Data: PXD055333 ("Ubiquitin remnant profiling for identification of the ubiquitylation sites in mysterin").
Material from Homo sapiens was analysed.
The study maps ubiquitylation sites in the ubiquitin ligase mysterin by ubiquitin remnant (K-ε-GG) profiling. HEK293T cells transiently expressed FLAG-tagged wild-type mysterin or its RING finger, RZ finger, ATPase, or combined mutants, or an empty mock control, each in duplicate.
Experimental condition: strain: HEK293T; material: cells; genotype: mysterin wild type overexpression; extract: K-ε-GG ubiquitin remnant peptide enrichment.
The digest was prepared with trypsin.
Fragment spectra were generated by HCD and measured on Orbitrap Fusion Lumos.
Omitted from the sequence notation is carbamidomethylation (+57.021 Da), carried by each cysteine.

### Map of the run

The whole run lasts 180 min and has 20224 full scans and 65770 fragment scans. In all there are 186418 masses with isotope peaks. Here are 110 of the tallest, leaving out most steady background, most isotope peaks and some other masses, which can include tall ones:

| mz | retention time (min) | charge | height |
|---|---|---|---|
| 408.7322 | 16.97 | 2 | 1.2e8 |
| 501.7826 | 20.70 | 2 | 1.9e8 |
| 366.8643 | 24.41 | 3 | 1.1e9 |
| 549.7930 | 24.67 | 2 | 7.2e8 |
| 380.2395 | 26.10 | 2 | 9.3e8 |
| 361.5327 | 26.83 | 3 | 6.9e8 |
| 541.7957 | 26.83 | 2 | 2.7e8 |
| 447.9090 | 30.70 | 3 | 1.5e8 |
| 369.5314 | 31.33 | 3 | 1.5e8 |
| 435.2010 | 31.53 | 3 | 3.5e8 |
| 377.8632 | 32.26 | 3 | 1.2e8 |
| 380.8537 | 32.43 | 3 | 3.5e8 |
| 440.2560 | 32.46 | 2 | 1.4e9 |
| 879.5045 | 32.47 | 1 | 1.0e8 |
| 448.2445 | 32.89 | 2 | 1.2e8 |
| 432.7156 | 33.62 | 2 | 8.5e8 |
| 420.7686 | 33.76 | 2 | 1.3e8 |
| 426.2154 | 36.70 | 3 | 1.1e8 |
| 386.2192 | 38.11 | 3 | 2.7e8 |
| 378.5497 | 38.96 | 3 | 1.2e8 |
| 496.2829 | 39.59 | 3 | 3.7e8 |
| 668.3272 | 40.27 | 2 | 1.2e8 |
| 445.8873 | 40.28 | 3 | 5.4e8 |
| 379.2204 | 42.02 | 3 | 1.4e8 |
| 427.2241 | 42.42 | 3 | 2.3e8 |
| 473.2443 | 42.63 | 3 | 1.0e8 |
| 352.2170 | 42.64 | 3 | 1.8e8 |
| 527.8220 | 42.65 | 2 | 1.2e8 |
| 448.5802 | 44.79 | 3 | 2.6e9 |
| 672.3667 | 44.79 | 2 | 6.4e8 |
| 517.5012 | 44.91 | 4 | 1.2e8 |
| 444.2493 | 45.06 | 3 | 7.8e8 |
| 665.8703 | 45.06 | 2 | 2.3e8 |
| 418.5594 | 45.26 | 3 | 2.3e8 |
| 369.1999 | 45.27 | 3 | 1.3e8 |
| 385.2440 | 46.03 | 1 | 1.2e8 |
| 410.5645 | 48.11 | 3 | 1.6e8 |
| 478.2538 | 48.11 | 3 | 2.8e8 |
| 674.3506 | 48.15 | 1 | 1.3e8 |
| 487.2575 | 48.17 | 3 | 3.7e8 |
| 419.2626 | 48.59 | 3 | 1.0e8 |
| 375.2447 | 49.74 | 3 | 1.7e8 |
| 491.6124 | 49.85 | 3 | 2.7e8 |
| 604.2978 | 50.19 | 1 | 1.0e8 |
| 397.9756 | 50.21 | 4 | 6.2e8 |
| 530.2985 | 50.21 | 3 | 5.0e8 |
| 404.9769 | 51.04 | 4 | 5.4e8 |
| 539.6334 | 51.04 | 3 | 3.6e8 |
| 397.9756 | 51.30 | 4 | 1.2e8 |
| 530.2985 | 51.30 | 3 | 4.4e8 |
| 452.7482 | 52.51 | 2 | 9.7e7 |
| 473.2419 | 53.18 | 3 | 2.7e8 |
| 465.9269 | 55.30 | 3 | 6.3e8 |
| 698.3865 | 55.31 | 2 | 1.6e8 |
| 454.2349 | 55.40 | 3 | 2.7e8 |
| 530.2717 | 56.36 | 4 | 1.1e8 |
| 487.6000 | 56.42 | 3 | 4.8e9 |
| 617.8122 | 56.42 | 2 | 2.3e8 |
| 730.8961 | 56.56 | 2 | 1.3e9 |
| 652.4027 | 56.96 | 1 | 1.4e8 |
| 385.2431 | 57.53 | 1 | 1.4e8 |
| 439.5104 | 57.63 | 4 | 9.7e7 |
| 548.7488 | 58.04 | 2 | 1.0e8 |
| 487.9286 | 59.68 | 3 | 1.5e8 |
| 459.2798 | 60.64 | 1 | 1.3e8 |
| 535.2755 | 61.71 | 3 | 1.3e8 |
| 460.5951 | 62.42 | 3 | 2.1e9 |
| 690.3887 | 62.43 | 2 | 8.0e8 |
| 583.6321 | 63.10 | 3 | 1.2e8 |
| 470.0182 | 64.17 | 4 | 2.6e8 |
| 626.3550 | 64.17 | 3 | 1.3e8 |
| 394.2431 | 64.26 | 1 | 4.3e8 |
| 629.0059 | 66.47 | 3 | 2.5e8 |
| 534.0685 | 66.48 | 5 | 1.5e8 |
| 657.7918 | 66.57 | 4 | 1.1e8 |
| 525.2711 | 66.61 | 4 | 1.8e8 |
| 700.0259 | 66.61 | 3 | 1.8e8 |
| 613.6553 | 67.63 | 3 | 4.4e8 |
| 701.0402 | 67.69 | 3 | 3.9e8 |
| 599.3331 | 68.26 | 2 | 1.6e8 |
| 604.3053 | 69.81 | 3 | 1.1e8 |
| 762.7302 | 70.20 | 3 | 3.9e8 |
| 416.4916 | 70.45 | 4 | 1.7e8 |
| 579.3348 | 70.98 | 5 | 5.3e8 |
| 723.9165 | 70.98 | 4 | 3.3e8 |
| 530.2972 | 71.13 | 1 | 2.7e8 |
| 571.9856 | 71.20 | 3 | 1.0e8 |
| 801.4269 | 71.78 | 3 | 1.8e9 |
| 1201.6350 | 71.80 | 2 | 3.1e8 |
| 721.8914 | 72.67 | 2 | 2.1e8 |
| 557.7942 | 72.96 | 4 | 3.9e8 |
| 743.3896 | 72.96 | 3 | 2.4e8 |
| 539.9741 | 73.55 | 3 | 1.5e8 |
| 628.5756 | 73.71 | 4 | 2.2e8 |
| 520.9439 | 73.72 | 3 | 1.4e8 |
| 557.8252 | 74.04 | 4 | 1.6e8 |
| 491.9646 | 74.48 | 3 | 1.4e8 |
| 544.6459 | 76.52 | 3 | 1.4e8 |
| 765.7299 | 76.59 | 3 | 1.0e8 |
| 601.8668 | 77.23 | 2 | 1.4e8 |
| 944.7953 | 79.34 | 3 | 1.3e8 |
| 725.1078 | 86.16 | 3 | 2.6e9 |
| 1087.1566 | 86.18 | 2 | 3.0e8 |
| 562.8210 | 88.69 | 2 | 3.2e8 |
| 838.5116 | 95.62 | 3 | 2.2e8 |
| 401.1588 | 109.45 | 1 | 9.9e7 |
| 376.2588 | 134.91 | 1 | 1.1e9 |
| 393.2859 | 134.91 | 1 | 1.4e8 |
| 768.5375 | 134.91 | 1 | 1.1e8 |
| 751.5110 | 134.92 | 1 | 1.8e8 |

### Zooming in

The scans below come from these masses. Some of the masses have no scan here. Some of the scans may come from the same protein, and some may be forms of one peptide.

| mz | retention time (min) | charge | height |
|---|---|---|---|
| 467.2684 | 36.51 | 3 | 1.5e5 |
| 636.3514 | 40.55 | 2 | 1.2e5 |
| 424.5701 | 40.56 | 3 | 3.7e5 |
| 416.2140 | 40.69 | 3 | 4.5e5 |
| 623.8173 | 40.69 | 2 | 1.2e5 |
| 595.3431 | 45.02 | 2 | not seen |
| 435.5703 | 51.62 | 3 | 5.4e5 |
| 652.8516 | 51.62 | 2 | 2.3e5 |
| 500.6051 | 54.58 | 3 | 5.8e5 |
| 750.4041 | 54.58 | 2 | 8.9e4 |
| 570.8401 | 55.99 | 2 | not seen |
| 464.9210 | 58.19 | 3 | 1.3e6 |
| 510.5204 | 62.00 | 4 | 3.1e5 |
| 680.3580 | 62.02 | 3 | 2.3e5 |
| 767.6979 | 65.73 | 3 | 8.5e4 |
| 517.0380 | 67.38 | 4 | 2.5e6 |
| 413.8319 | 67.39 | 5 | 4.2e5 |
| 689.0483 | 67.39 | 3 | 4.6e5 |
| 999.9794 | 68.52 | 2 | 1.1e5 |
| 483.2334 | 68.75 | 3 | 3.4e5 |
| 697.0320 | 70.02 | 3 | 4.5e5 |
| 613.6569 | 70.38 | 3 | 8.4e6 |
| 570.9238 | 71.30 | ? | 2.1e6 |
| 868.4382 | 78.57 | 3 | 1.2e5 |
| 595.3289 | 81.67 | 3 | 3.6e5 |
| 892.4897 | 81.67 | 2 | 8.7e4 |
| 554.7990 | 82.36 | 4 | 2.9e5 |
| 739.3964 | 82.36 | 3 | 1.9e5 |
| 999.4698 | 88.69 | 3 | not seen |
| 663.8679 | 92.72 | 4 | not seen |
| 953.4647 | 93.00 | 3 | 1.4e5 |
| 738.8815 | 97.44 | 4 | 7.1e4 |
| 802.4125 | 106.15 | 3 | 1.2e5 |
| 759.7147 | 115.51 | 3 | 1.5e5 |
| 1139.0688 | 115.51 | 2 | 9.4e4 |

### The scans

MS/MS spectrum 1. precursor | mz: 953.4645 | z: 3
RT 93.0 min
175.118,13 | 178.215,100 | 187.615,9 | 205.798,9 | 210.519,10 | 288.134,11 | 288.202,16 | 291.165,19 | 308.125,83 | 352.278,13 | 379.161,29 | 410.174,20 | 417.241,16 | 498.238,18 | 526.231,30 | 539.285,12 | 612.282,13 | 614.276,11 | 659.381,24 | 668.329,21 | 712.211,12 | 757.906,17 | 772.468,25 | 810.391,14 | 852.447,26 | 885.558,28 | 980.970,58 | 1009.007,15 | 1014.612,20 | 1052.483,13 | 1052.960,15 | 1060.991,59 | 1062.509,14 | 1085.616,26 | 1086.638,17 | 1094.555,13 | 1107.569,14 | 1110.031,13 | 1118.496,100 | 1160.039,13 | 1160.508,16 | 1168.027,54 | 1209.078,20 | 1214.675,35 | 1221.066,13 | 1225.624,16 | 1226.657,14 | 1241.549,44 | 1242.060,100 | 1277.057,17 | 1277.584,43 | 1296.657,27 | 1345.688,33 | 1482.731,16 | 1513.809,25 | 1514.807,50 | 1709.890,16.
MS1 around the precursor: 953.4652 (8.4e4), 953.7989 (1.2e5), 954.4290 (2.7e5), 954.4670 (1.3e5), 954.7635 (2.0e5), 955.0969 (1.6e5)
Best candidate: GVEGTWVDICNNPAMEAEILK[GG]EIR
Conf.: strong, 90%
Could also be: n/a
Source protein: Long-chain-fatty-acid--CoA ligase 4 (ACSL4, O60488)
Explained peaks: {"175.118": "y1", "288.202": "y2", "417.241": "y3", "612.282": "b6-H2O", "659.381": "y4", "772.468": "y5", "885.558": "y6", "1014.612": "y7", "1085.616": "y8", "1214.675": "y9", "1277.584": "b22-NH3 2+", "1345.688": "y10", "1513.809": "y12"}

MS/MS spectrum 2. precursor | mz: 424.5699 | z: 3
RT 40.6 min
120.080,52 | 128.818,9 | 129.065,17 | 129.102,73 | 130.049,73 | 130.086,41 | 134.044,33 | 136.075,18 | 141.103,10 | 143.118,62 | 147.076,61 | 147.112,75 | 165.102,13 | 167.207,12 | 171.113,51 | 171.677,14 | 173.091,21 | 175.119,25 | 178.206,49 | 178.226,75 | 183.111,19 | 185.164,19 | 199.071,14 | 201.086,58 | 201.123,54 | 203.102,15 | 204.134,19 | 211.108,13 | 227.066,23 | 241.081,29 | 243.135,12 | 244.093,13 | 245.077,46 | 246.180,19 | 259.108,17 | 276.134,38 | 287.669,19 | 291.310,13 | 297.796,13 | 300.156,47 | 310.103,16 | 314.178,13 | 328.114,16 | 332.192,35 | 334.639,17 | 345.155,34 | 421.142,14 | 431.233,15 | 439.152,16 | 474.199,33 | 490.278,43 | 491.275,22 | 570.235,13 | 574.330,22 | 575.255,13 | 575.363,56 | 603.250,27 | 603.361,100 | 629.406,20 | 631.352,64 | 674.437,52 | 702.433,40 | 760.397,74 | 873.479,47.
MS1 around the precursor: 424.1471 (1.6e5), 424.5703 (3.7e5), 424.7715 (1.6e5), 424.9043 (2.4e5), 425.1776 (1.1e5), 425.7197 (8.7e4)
Best candidate: VAEVLEGK[GG]GAGK
Conf.: very strong, 99%
Could also be: n/a
Source protein: Alanyl-tRNA editing protein Aarsd1 (AARSD1, Q9BTE6)
Explained peaks: {"129.102": "y1-H2O", "130.086": "y1-NH3", "143.118": "a2", "147.112": "y1", "171.113": "b2", "204.134": "y2", "287.669": "y5 2+", "300.156": "b3", "332.192": "y4", "574.330": "y5", "631.352": "y6", "760.397": "y7", "873.479": "y8"}

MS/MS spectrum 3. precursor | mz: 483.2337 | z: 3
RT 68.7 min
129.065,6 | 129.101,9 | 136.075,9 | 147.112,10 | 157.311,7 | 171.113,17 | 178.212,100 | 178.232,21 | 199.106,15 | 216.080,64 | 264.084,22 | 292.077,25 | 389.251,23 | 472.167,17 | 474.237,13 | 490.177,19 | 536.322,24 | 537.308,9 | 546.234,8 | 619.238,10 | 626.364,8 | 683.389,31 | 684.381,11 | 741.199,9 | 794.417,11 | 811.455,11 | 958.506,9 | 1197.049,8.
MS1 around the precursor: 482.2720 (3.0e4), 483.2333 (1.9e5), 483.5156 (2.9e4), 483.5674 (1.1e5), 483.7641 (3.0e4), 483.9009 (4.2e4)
Best candidate: CMPTFQFFK[GG]K
Conf.: very strong, 99%
Could also be: n/a
Source protein: Thioredoxin (TXN, P10599)
Explained peaks: {"129.101": "y1-H2O", "147.112": "y1", "171.113": "int PT-CO", "199.106": "int PT", "264.084": "a2", "292.077": "b2", "389.251": "y2", "472.167": "b4-H2O", "474.237": "int PTFQ", "490.177": "b4", "536.322": "y3", "619.238": "b5-H2O", "683.389": "y4", "794.417": "y5-NH3", "811.455": "y5", "958.506": "y6"}

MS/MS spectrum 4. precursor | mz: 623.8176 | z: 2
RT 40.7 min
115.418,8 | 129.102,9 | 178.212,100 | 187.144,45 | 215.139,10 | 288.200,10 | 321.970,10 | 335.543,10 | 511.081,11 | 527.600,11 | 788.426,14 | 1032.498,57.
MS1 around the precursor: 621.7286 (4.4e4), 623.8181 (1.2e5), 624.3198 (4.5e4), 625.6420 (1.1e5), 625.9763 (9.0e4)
Best candidate: TIDEK[GG]EELR
Conf.: strong, 90%
Could also be: n/a
Source protein: Ubiquitin-associated protein 1 (UBAP1, Q9NZ09)
Explained peaks: {"187.144": "a2", "215.139": "b2", "288.200": "y2", "788.426": "y5", "1032.498": "y7"}

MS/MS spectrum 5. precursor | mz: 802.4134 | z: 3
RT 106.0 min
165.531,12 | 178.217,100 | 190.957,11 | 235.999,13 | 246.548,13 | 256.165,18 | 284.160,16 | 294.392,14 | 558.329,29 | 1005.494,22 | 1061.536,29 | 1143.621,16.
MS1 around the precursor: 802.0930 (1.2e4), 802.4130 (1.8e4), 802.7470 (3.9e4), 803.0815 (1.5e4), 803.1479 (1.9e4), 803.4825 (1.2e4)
Best candidate: [Acetyl]-AGILFEDIFDVK[GG]DIDPEGKK
Conf.: weak, 55%
Could also be: n/a
Source protein: DNA-directed RNA polymerases I, II, and III subunit RPABC3 (POLR2H, P52434), if the peptide is right
Explained peaks: {"256.165": "a3", "284.160": "b3", "558.329": "y5", "1061.536": "y17 2+", "1143.621": "y9"}

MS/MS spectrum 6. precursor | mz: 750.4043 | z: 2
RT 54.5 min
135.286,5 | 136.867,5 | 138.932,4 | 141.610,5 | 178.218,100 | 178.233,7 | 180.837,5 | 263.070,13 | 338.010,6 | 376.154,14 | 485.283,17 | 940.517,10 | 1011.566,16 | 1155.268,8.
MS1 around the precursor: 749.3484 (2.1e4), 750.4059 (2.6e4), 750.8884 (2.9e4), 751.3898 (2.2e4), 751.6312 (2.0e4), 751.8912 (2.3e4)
Best candidate: DM[Oxidation]LLANK[GG]VPAAAR
Conf.: strong, 90%
Could also be: n/a
Source protein: Large ribosomal subunit protein uL10 (RPLP0, P05388) (or a close relative)
Explained peaks: {"263.070": "b2", "376.154": "b3", "485.283": "y5", "1011.566": "y9"}

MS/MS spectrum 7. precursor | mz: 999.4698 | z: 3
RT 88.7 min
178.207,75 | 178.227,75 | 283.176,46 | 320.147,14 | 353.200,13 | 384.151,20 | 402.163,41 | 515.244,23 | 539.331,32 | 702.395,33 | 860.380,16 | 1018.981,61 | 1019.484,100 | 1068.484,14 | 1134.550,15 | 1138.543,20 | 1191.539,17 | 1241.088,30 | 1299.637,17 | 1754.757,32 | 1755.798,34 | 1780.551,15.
Best candidate: unknown

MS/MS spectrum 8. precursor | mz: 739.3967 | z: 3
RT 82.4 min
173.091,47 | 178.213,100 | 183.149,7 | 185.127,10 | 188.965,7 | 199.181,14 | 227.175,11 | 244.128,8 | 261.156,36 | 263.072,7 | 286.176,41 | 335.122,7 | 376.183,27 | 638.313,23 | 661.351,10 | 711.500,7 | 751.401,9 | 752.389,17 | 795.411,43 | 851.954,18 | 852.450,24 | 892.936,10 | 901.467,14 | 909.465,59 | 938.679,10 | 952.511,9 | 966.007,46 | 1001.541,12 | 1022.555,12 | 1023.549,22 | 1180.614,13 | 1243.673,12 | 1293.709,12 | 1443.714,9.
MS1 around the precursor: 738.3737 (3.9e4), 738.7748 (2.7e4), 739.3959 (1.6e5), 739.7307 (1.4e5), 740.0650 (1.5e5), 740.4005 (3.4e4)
Best candidate: TALLDISCVK[GG]HIIYVDNK
Conf.: very strong, 99%
Could also be: n/a
Source protein: Long-chain-fatty-acid--CoA ligase 4 (ACSL4, O60488)
Explained peaks: {"173.091": "b2", "185.127": "int AL", "199.181": "int LL-CO", "227.175": "int LL", "244.128": "y2-NH3", "261.156": "y2", "286.176": "b3", "376.183": "y3", "638.313": "y5", "751.401": "y6", "795.411": "y12 2+", "851.954": "y13 2+", "852.450": "y13 2+ isotope", "909.465": "y14 2+", "966.007": "y15 2+", "1001.541": "y8", "1022.555": "y16 2+", "1243.673": "y9"}

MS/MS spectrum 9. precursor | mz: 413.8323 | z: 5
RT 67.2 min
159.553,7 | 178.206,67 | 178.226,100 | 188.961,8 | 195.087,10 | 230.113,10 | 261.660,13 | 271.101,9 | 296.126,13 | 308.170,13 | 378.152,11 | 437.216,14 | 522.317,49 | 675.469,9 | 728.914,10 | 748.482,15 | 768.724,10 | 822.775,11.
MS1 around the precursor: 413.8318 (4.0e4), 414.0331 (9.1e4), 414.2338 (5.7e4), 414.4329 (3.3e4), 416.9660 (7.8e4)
Best candidate: GHLENNPALEK[GG]LLPHIR
Conf.: strong, 90%
Could also be: n/a
Source protein: Large ribosomal subunit protein uL10 (RPLP0, P05388)
Explained peaks: {"195.087": "b2", "261.660": "y4 2+", "308.170": "b3", "437.216": "b4", "522.317": "y4", "748.482": "y6"}

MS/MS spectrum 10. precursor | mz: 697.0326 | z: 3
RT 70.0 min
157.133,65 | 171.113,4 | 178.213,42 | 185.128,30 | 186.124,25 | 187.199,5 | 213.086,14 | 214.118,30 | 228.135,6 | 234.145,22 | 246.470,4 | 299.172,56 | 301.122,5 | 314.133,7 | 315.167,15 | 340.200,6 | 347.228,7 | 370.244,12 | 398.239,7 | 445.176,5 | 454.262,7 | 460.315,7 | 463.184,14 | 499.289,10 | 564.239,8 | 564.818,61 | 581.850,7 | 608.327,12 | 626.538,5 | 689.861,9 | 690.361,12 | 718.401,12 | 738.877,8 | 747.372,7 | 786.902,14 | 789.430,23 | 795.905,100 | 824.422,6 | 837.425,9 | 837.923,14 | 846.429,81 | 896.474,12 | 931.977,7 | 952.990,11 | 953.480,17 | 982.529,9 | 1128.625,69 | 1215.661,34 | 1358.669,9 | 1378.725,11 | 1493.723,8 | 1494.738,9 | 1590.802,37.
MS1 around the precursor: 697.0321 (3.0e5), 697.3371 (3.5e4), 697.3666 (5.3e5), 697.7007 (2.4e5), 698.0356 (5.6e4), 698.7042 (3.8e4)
Best candidate: ALNVTPDYSPK[GG]AEELLSK
Conf.: very strong, 99%
Could also be: n/a
Source protein: Tetratricopeptide repeat protein 5 (TTC5, Q8N0Z6)
Explained peaks: {"157.133": "a2", "185.128": "b2", "186.124": "int NV-CO", "213.086": "int PD", "214.118": "int NV", "228.135": "int LN", "234.145": "y2", "299.172": "b3", "314.133": "int TPD", "315.167": "int NVT", "340.200": "int PK[GG]", "347.228": "y3", "370.244": "a4", "398.239": "b4", "460.315": "y4", "463.184": "int PDYS", "499.289": "b5", "564.818": "y9 2+", "608.327": "y10 2+", "689.861": "y11 2+", "690.361": "y11 2+ isotope", "718.401": "y6", "738.877": "y12-NH3 2+", "747.372": "y12 2+", "786.902": "y13-H2O 2+", "789.430": "y7", "795.905": "y13 2+", "837.425": "y14-H2O 2+", "837.923": "y14-NH3 2+", "846.429": "y14 2+", "952.990": "y16 2+", "1128.625": "y9", "1215.661": "y10", "1378.725": "y11", "1590.802": "y13"}

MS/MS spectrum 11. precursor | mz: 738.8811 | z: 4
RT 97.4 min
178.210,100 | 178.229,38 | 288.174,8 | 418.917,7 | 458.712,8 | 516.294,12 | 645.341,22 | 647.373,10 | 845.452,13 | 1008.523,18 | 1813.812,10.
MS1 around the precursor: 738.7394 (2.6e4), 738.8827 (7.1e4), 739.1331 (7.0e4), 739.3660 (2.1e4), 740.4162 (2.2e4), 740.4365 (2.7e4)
Best candidate: KIYEIYSDFALK[GG]NPFYSLEMPIR selected as M+1
Conf.: weak, 55%
Could also be: K[GG]IYEIYSDFALKNPFYSLEMPIR selected as M+1 [very weak, 5%]
The peaks do not settle the modification site.
Source protein: Trafficking protein particle complex subunit 4 (TRAPPC4, Q9Y296), if the peptide is right
Explained peaks, taking the likeliest candidate: {"516.294": "y4", "645.341": "y5", "647.373": "b5", "845.452": "y7", "1008.523": "y8"}

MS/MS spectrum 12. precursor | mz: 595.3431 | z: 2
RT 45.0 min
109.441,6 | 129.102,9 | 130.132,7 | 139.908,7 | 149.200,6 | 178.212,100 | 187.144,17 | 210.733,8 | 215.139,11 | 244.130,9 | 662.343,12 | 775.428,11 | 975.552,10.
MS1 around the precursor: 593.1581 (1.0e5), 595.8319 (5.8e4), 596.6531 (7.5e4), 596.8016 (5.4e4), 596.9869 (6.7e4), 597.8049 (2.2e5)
Best candidate: LTSLLESK[GG]GK
Conf.: strong, 90%
Could also be: n/a
Source protein: Tetratricopeptide repeat protein 5 (TTC5, Q8N0Z6)
Explained peaks: {"129.102": "y1-H2O", "187.144": "a2", "215.139": "b2", "662.343": "y5", "775.428": "y6", "975.552": "y8"}

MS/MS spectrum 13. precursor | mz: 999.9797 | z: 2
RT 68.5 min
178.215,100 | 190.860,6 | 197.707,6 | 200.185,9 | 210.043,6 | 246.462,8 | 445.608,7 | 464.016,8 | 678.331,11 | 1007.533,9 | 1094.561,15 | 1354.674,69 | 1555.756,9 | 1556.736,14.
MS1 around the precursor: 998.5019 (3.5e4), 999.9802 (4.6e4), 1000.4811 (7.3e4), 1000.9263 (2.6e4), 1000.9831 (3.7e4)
Best candidate: DGSLASNPYSGDLTK[GG]FGR
Conf.: weak, 60%
Could also be: n/a
Source protein: Ubiquitin-associated protein 2-like (UBAP2L, Q14157), if the peptide is right
Explained peaks: {"1007.533": "y8", "1094.561": "y9", "1354.674": "y11", "1555.756": "y13"}

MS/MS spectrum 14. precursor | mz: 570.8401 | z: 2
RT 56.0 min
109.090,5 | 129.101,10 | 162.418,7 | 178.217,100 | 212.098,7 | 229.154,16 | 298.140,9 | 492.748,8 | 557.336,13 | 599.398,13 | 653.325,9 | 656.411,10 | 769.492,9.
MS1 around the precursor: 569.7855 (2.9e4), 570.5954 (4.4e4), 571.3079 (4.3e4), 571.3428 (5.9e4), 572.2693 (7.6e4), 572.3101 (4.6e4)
Best candidate: KENIVK[GG]PAK
Conf.: moderate, 80%
Could also be: KENIVKPAK[GG] [very weak, 5%]
The peaks do not settle the modification site.
Source protein: E3 ubiquitin-protein ligase RBBP6 (RBBP6, Q7Z6E9)
Explained peaks, taking the likeliest candidate: {"129.101": "y1-H2O", "557.336": "y4", "656.411": "y5", "769.492": "y6"}

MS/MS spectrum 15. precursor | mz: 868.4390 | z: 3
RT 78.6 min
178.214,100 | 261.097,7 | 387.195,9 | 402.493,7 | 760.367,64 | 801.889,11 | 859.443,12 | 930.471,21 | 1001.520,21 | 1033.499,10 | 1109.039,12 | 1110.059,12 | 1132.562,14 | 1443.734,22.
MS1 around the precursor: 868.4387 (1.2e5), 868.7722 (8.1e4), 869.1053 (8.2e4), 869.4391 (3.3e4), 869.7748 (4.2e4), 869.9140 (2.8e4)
Best candidate: GSK[GG]GDCTVLKPTLMAAVPEIMDR
Conf.: moderate, 75%
Could also be: GSKGDCTVLK[GG]PTLMAAVPEIMDR [very weak, 10%]
The peaks do not settle the modification site.
Source protein: Long-chain-fatty-acid--CoA ligase 4 (ACSL4, O60488)
Explained peaks, taking the likeliest candidate: {"387.195": "b3", "760.367": "y6", "801.889": "b14 2+", "859.443": "y7", "930.471": "y8", "1001.520": "y9", "1109.039": "y20 2+", "1132.562": "y10", "1443.734": "y13"}

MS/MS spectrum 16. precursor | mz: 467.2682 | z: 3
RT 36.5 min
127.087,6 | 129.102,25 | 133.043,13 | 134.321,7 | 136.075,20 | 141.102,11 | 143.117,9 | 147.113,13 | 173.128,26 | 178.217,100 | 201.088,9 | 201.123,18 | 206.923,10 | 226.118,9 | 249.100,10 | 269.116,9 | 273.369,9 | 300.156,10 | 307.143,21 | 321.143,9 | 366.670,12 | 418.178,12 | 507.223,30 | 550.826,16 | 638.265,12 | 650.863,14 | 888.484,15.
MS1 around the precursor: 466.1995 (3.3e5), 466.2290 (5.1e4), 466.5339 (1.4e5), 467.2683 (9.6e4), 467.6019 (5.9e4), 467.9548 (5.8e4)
Against scan 2, the neutral mass is about 128.09 Da heavier. Recurring here: that scan's b3 and y1. Shifted by that mass: that scan's y7 to 888.484 (y8 here).
Best candidate: VAEVLEGK[GG]GAGKK
Conf.: weak, 50%
Could also be: VAEVLEGKGAGK[GG]K [very weak, 35%]
The peaks do not settle the modification site.
Source protein: Alanyl-tRNA editing protein Aarsd1 (AARSD1, Q9BTE6)
Explained peaks, taking the likeliest candidate: {"129.102": "y1-H2O", "143.117": "a2", "147.113": "y1", "300.156": "b3", "550.826": "y10 2+", "650.863": "y12 2+", "888.484": "y8"}

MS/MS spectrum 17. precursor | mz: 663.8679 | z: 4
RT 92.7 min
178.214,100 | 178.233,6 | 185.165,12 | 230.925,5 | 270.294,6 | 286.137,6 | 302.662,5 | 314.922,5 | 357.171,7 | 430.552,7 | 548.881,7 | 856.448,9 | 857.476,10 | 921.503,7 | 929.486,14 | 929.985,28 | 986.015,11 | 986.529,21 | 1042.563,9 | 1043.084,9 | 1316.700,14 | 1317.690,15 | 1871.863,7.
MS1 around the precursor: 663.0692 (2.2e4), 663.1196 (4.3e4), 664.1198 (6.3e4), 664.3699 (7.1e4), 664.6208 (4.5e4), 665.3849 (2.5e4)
Best candidate: VLADVAIIFSGLHPTNFPIEK[GG]TR
Conf.: weak, 60%
Could also be: n/a
Source protein: RNA polymerase II subunit A C-terminal domain phosphatase (CTDP1, Q9Y5B0), if the peptide is right
Explained peaks: {"185.165": "a2", "286.137": "int ADV", "857.476": "y6", "929.486": "y15 2+", "929.985": "y15 2+ isotope", "986.015": "y16 2+", "986.529": "y7-H2O", "1042.563": "y17 2+", "1316.700": "y10"}

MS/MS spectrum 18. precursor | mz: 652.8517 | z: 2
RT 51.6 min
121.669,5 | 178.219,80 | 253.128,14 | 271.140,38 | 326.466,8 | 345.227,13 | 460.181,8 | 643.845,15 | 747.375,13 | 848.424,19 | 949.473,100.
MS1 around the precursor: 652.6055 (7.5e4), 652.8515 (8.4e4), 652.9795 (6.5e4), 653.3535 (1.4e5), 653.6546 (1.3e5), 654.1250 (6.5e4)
Best candidate: LK[GG]TTSWELGR
Conf.: strong, 90%
Could also be: n/a
Source protein: Alanyl-tRNA editing protein Aarsd1 (AARSD1, Q9BTE6)
Explained peaks: {"345.227": "y3", "643.845": "precursor-H2O 2+", "747.375": "y6", "848.424": "y7", "949.473": "y8"}

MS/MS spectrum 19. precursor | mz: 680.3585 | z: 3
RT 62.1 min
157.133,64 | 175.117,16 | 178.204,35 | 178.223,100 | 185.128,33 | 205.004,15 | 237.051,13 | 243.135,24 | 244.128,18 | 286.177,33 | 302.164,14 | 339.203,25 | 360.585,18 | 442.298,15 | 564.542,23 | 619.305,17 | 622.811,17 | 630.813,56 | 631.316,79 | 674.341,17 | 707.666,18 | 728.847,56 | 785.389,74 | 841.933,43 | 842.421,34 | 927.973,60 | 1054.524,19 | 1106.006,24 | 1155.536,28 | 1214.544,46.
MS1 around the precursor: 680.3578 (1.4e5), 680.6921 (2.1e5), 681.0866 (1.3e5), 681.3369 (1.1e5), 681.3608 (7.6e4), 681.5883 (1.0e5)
Best candidate: ALTALLK[GG]CGAEDHVEAVK
Conf.: strong, 90%
Could also be: n/a
Source protein: Alanyl-tRNA editing protein Aarsd1 (AARSD1, Q9BTE6)
Explained peaks: {"157.133": "a2", "185.128": "b2", "286.177": "b3", "339.203": "b4-H2O", "728.847": "y12 2+", "785.389": "y13 2+", "841.933": "y14 2+", "927.973": "y16 2+", "1054.524": "y10", "1214.544": "y11"}

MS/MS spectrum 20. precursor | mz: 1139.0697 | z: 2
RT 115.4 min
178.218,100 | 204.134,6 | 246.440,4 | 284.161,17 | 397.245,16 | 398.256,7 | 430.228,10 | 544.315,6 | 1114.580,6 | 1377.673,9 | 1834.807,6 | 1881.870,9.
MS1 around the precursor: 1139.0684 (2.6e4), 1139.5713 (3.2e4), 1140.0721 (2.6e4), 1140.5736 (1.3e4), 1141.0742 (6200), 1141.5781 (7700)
Best candidate: [Acetyl]-AGILFEDIFDVK[GG]DIDPEGK
Conf.: strong, 90%
Could also be: n/a
Source protein: DNA-directed RNA polymerases I, II, and III subunit RPABC3 (POLR2H, P52434)
Explained peaks: {"204.134": "y2", "284.161": "b3", "397.245": "b4", "430.228": "y4", "544.315": "b5", "1114.580": "y9"}

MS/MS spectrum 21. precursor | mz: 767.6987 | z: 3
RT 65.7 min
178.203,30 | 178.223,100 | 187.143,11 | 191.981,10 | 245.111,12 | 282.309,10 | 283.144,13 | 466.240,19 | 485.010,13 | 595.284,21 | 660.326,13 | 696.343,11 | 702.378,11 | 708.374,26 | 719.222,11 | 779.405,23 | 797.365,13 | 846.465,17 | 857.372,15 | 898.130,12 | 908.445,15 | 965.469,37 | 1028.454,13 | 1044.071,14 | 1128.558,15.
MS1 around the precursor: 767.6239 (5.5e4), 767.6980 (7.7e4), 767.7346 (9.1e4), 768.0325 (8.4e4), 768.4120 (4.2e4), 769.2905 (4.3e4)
Best candidate: ATLHK[GG]YEESYGEALEGFSR
Conf.: strong, 90%
Could also be: n/a
Source protein: Tetratricopeptide repeat protein 5 (TTC5, Q8N0Z6)
Explained peaks: {"466.240": "y4", "595.284": "y5", "708.374": "y6", "779.405": "y7", "797.365": "b13 2+", "908.445": "y8", "965.469": "y9"}

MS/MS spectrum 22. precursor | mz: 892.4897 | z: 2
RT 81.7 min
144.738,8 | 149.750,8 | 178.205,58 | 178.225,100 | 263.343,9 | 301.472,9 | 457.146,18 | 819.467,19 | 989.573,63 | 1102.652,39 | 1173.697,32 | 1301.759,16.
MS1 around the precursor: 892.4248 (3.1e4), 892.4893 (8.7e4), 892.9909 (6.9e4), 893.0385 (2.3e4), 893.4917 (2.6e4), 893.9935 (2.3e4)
Best candidate: TSFFQALGITTK[GG]ISR
Conf.: strong, 90%
Could also be: n/a
Source protein: Large ribosomal subunit protein uL10 (RPLP0, P05388) (or a close relative)
Explained peaks: {"819.467": "y6", "989.573": "y8", "1102.652": "y9", "1173.697": "y10", "1301.759": "y11"}

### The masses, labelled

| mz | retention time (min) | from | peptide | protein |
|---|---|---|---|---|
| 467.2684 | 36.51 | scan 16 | VAEVLEGK[GG]GAGKK (site uncertain) | AARSD1 |
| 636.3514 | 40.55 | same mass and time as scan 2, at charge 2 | VAEVLEGK[GG]GAGK | AARSD1 |
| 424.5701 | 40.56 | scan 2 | VAEVLEGK[GG]GAGK | AARSD1 |
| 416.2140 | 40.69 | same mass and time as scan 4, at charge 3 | TIDEK[GG]EELR | UBAP1 |
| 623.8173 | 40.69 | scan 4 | TIDEK[GG]EELR | UBAP1 |
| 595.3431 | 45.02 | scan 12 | LTSLLESK[GG]GK | TTC5 |
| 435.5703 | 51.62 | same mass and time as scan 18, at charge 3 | LK[GG]TTSWELGR | AARSD1 |
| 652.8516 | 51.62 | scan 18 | LK[GG]TTSWELGR | AARSD1 |
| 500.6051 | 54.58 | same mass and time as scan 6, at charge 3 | DM[Oxidation]LLANK[GG]VPAAAR | RPLP0 (or a close relative) |
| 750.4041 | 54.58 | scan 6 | DM[Oxidation]LLANK[GG]VPAAAR | RPLP0 (or a close relative) |
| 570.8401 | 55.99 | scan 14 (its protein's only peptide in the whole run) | KENIVK[GG]PAK (site uncertain) | RBBP6 (rests on one peptide) |
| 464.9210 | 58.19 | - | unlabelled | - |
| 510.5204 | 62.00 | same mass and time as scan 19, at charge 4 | ALTALLK[GG]CGAEDHVEAVK | AARSD1 |
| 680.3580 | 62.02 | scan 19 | ALTALLK[GG]CGAEDHVEAVK | AARSD1 |
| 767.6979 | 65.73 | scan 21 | ATLHK[GG]YEESYGEALEGFSR | TTC5 |
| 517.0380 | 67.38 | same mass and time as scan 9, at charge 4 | GHLENNPALEK[GG]LLPHIR | RPLP0 |
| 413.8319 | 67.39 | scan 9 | GHLENNPALEK[GG]LLPHIR | RPLP0 |
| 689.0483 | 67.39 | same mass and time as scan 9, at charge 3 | GHLENNPALEK[GG]LLPHIR | RPLP0 |
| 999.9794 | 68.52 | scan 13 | DGSLASNPYSGDLTK[GG]FGR (uncertain) | UBAP2L, if the peptide is right |
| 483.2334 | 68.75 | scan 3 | CMPTFQFFK[GG]K | TXN |
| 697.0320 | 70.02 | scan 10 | ALNVTPDYSPK[GG]AEELLSK | TTC5 |
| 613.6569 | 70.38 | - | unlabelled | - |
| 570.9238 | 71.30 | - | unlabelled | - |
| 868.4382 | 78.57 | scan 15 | GSK[GG]GDCTVLKPTLMAAVPEIMDR (site uncertain) | ACSL4 |
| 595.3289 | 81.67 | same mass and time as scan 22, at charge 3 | TSFFQALGITTK[GG]ISR | RPLP0 (or a close relative) |
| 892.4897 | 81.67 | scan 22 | TSFFQALGITTK[GG]ISR | RPLP0 (or a close relative) |
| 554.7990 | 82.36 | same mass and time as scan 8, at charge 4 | TALLDISCVK[GG]HIIYVDNK | ACSL4 |
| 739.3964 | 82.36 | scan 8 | TALLDISCVK[GG]HIIYVDNK | ACSL4 |
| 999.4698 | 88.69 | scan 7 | unlabelled | - |
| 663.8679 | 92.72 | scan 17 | VLADVAIIFSGLHPTNFPIEK[GG]TR (uncertain) | CTDP1, if the peptide is right |
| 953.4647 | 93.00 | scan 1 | GVEGTWVDICNNPAMEAEILK[GG]EIR | ACSL4 |
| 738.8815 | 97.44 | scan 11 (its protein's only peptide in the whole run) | KIYEIYSDFALK[GG]NPFYSLEMPIR selected as M+1 (uncertain) | TRAPPC4, if the peptide is right (rests on one peptide) |
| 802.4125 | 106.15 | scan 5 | [Acetyl]-AGILFEDIFDVK[GG]DIDPEGKK (uncertain) | POLR2H, if the peptide is right |
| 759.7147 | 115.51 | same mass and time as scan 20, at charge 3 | [Acetyl]-AGILFEDIFDVK[GG]DIDPEGK | POLR2H |
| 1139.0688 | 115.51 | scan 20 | [Acetyl]-AGILFEDIFDVK[GG]DIDPEGK | POLR2H |

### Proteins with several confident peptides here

- Scans 1, 8 and 15: 3 peptides of Long-chain-fatty-acid--CoA ligase 4 (ACSL4, O60488). These scans cover residues 214-231, 358-380 and 631-654 of its 711 residues.
- Scans 2, 16, 18 and 19: 4 peptides of Alanyl-tRNA editing protein Aarsd1 (AARSD1, Q9BTE6). These scans cover residues 125-134, 259-276 and 369-381 of its 412 residues.
- Scans 6, 9 and 22: 3 peptides of Large ribosomal subunit protein uL10 (RPLP0, P05388). These scans cover residues 67-83, 100-112 and 135-149 of its 317 residues. 2 of the peptides could also come from a close relative.
- Scans 10, 12 and 21: 3 peptides of Tetratricopeptide repeat protein 5 (TTC5, Q8N0Z6). These scans cover residues 77-94, 231-249 and 274-283 of its 440 residues.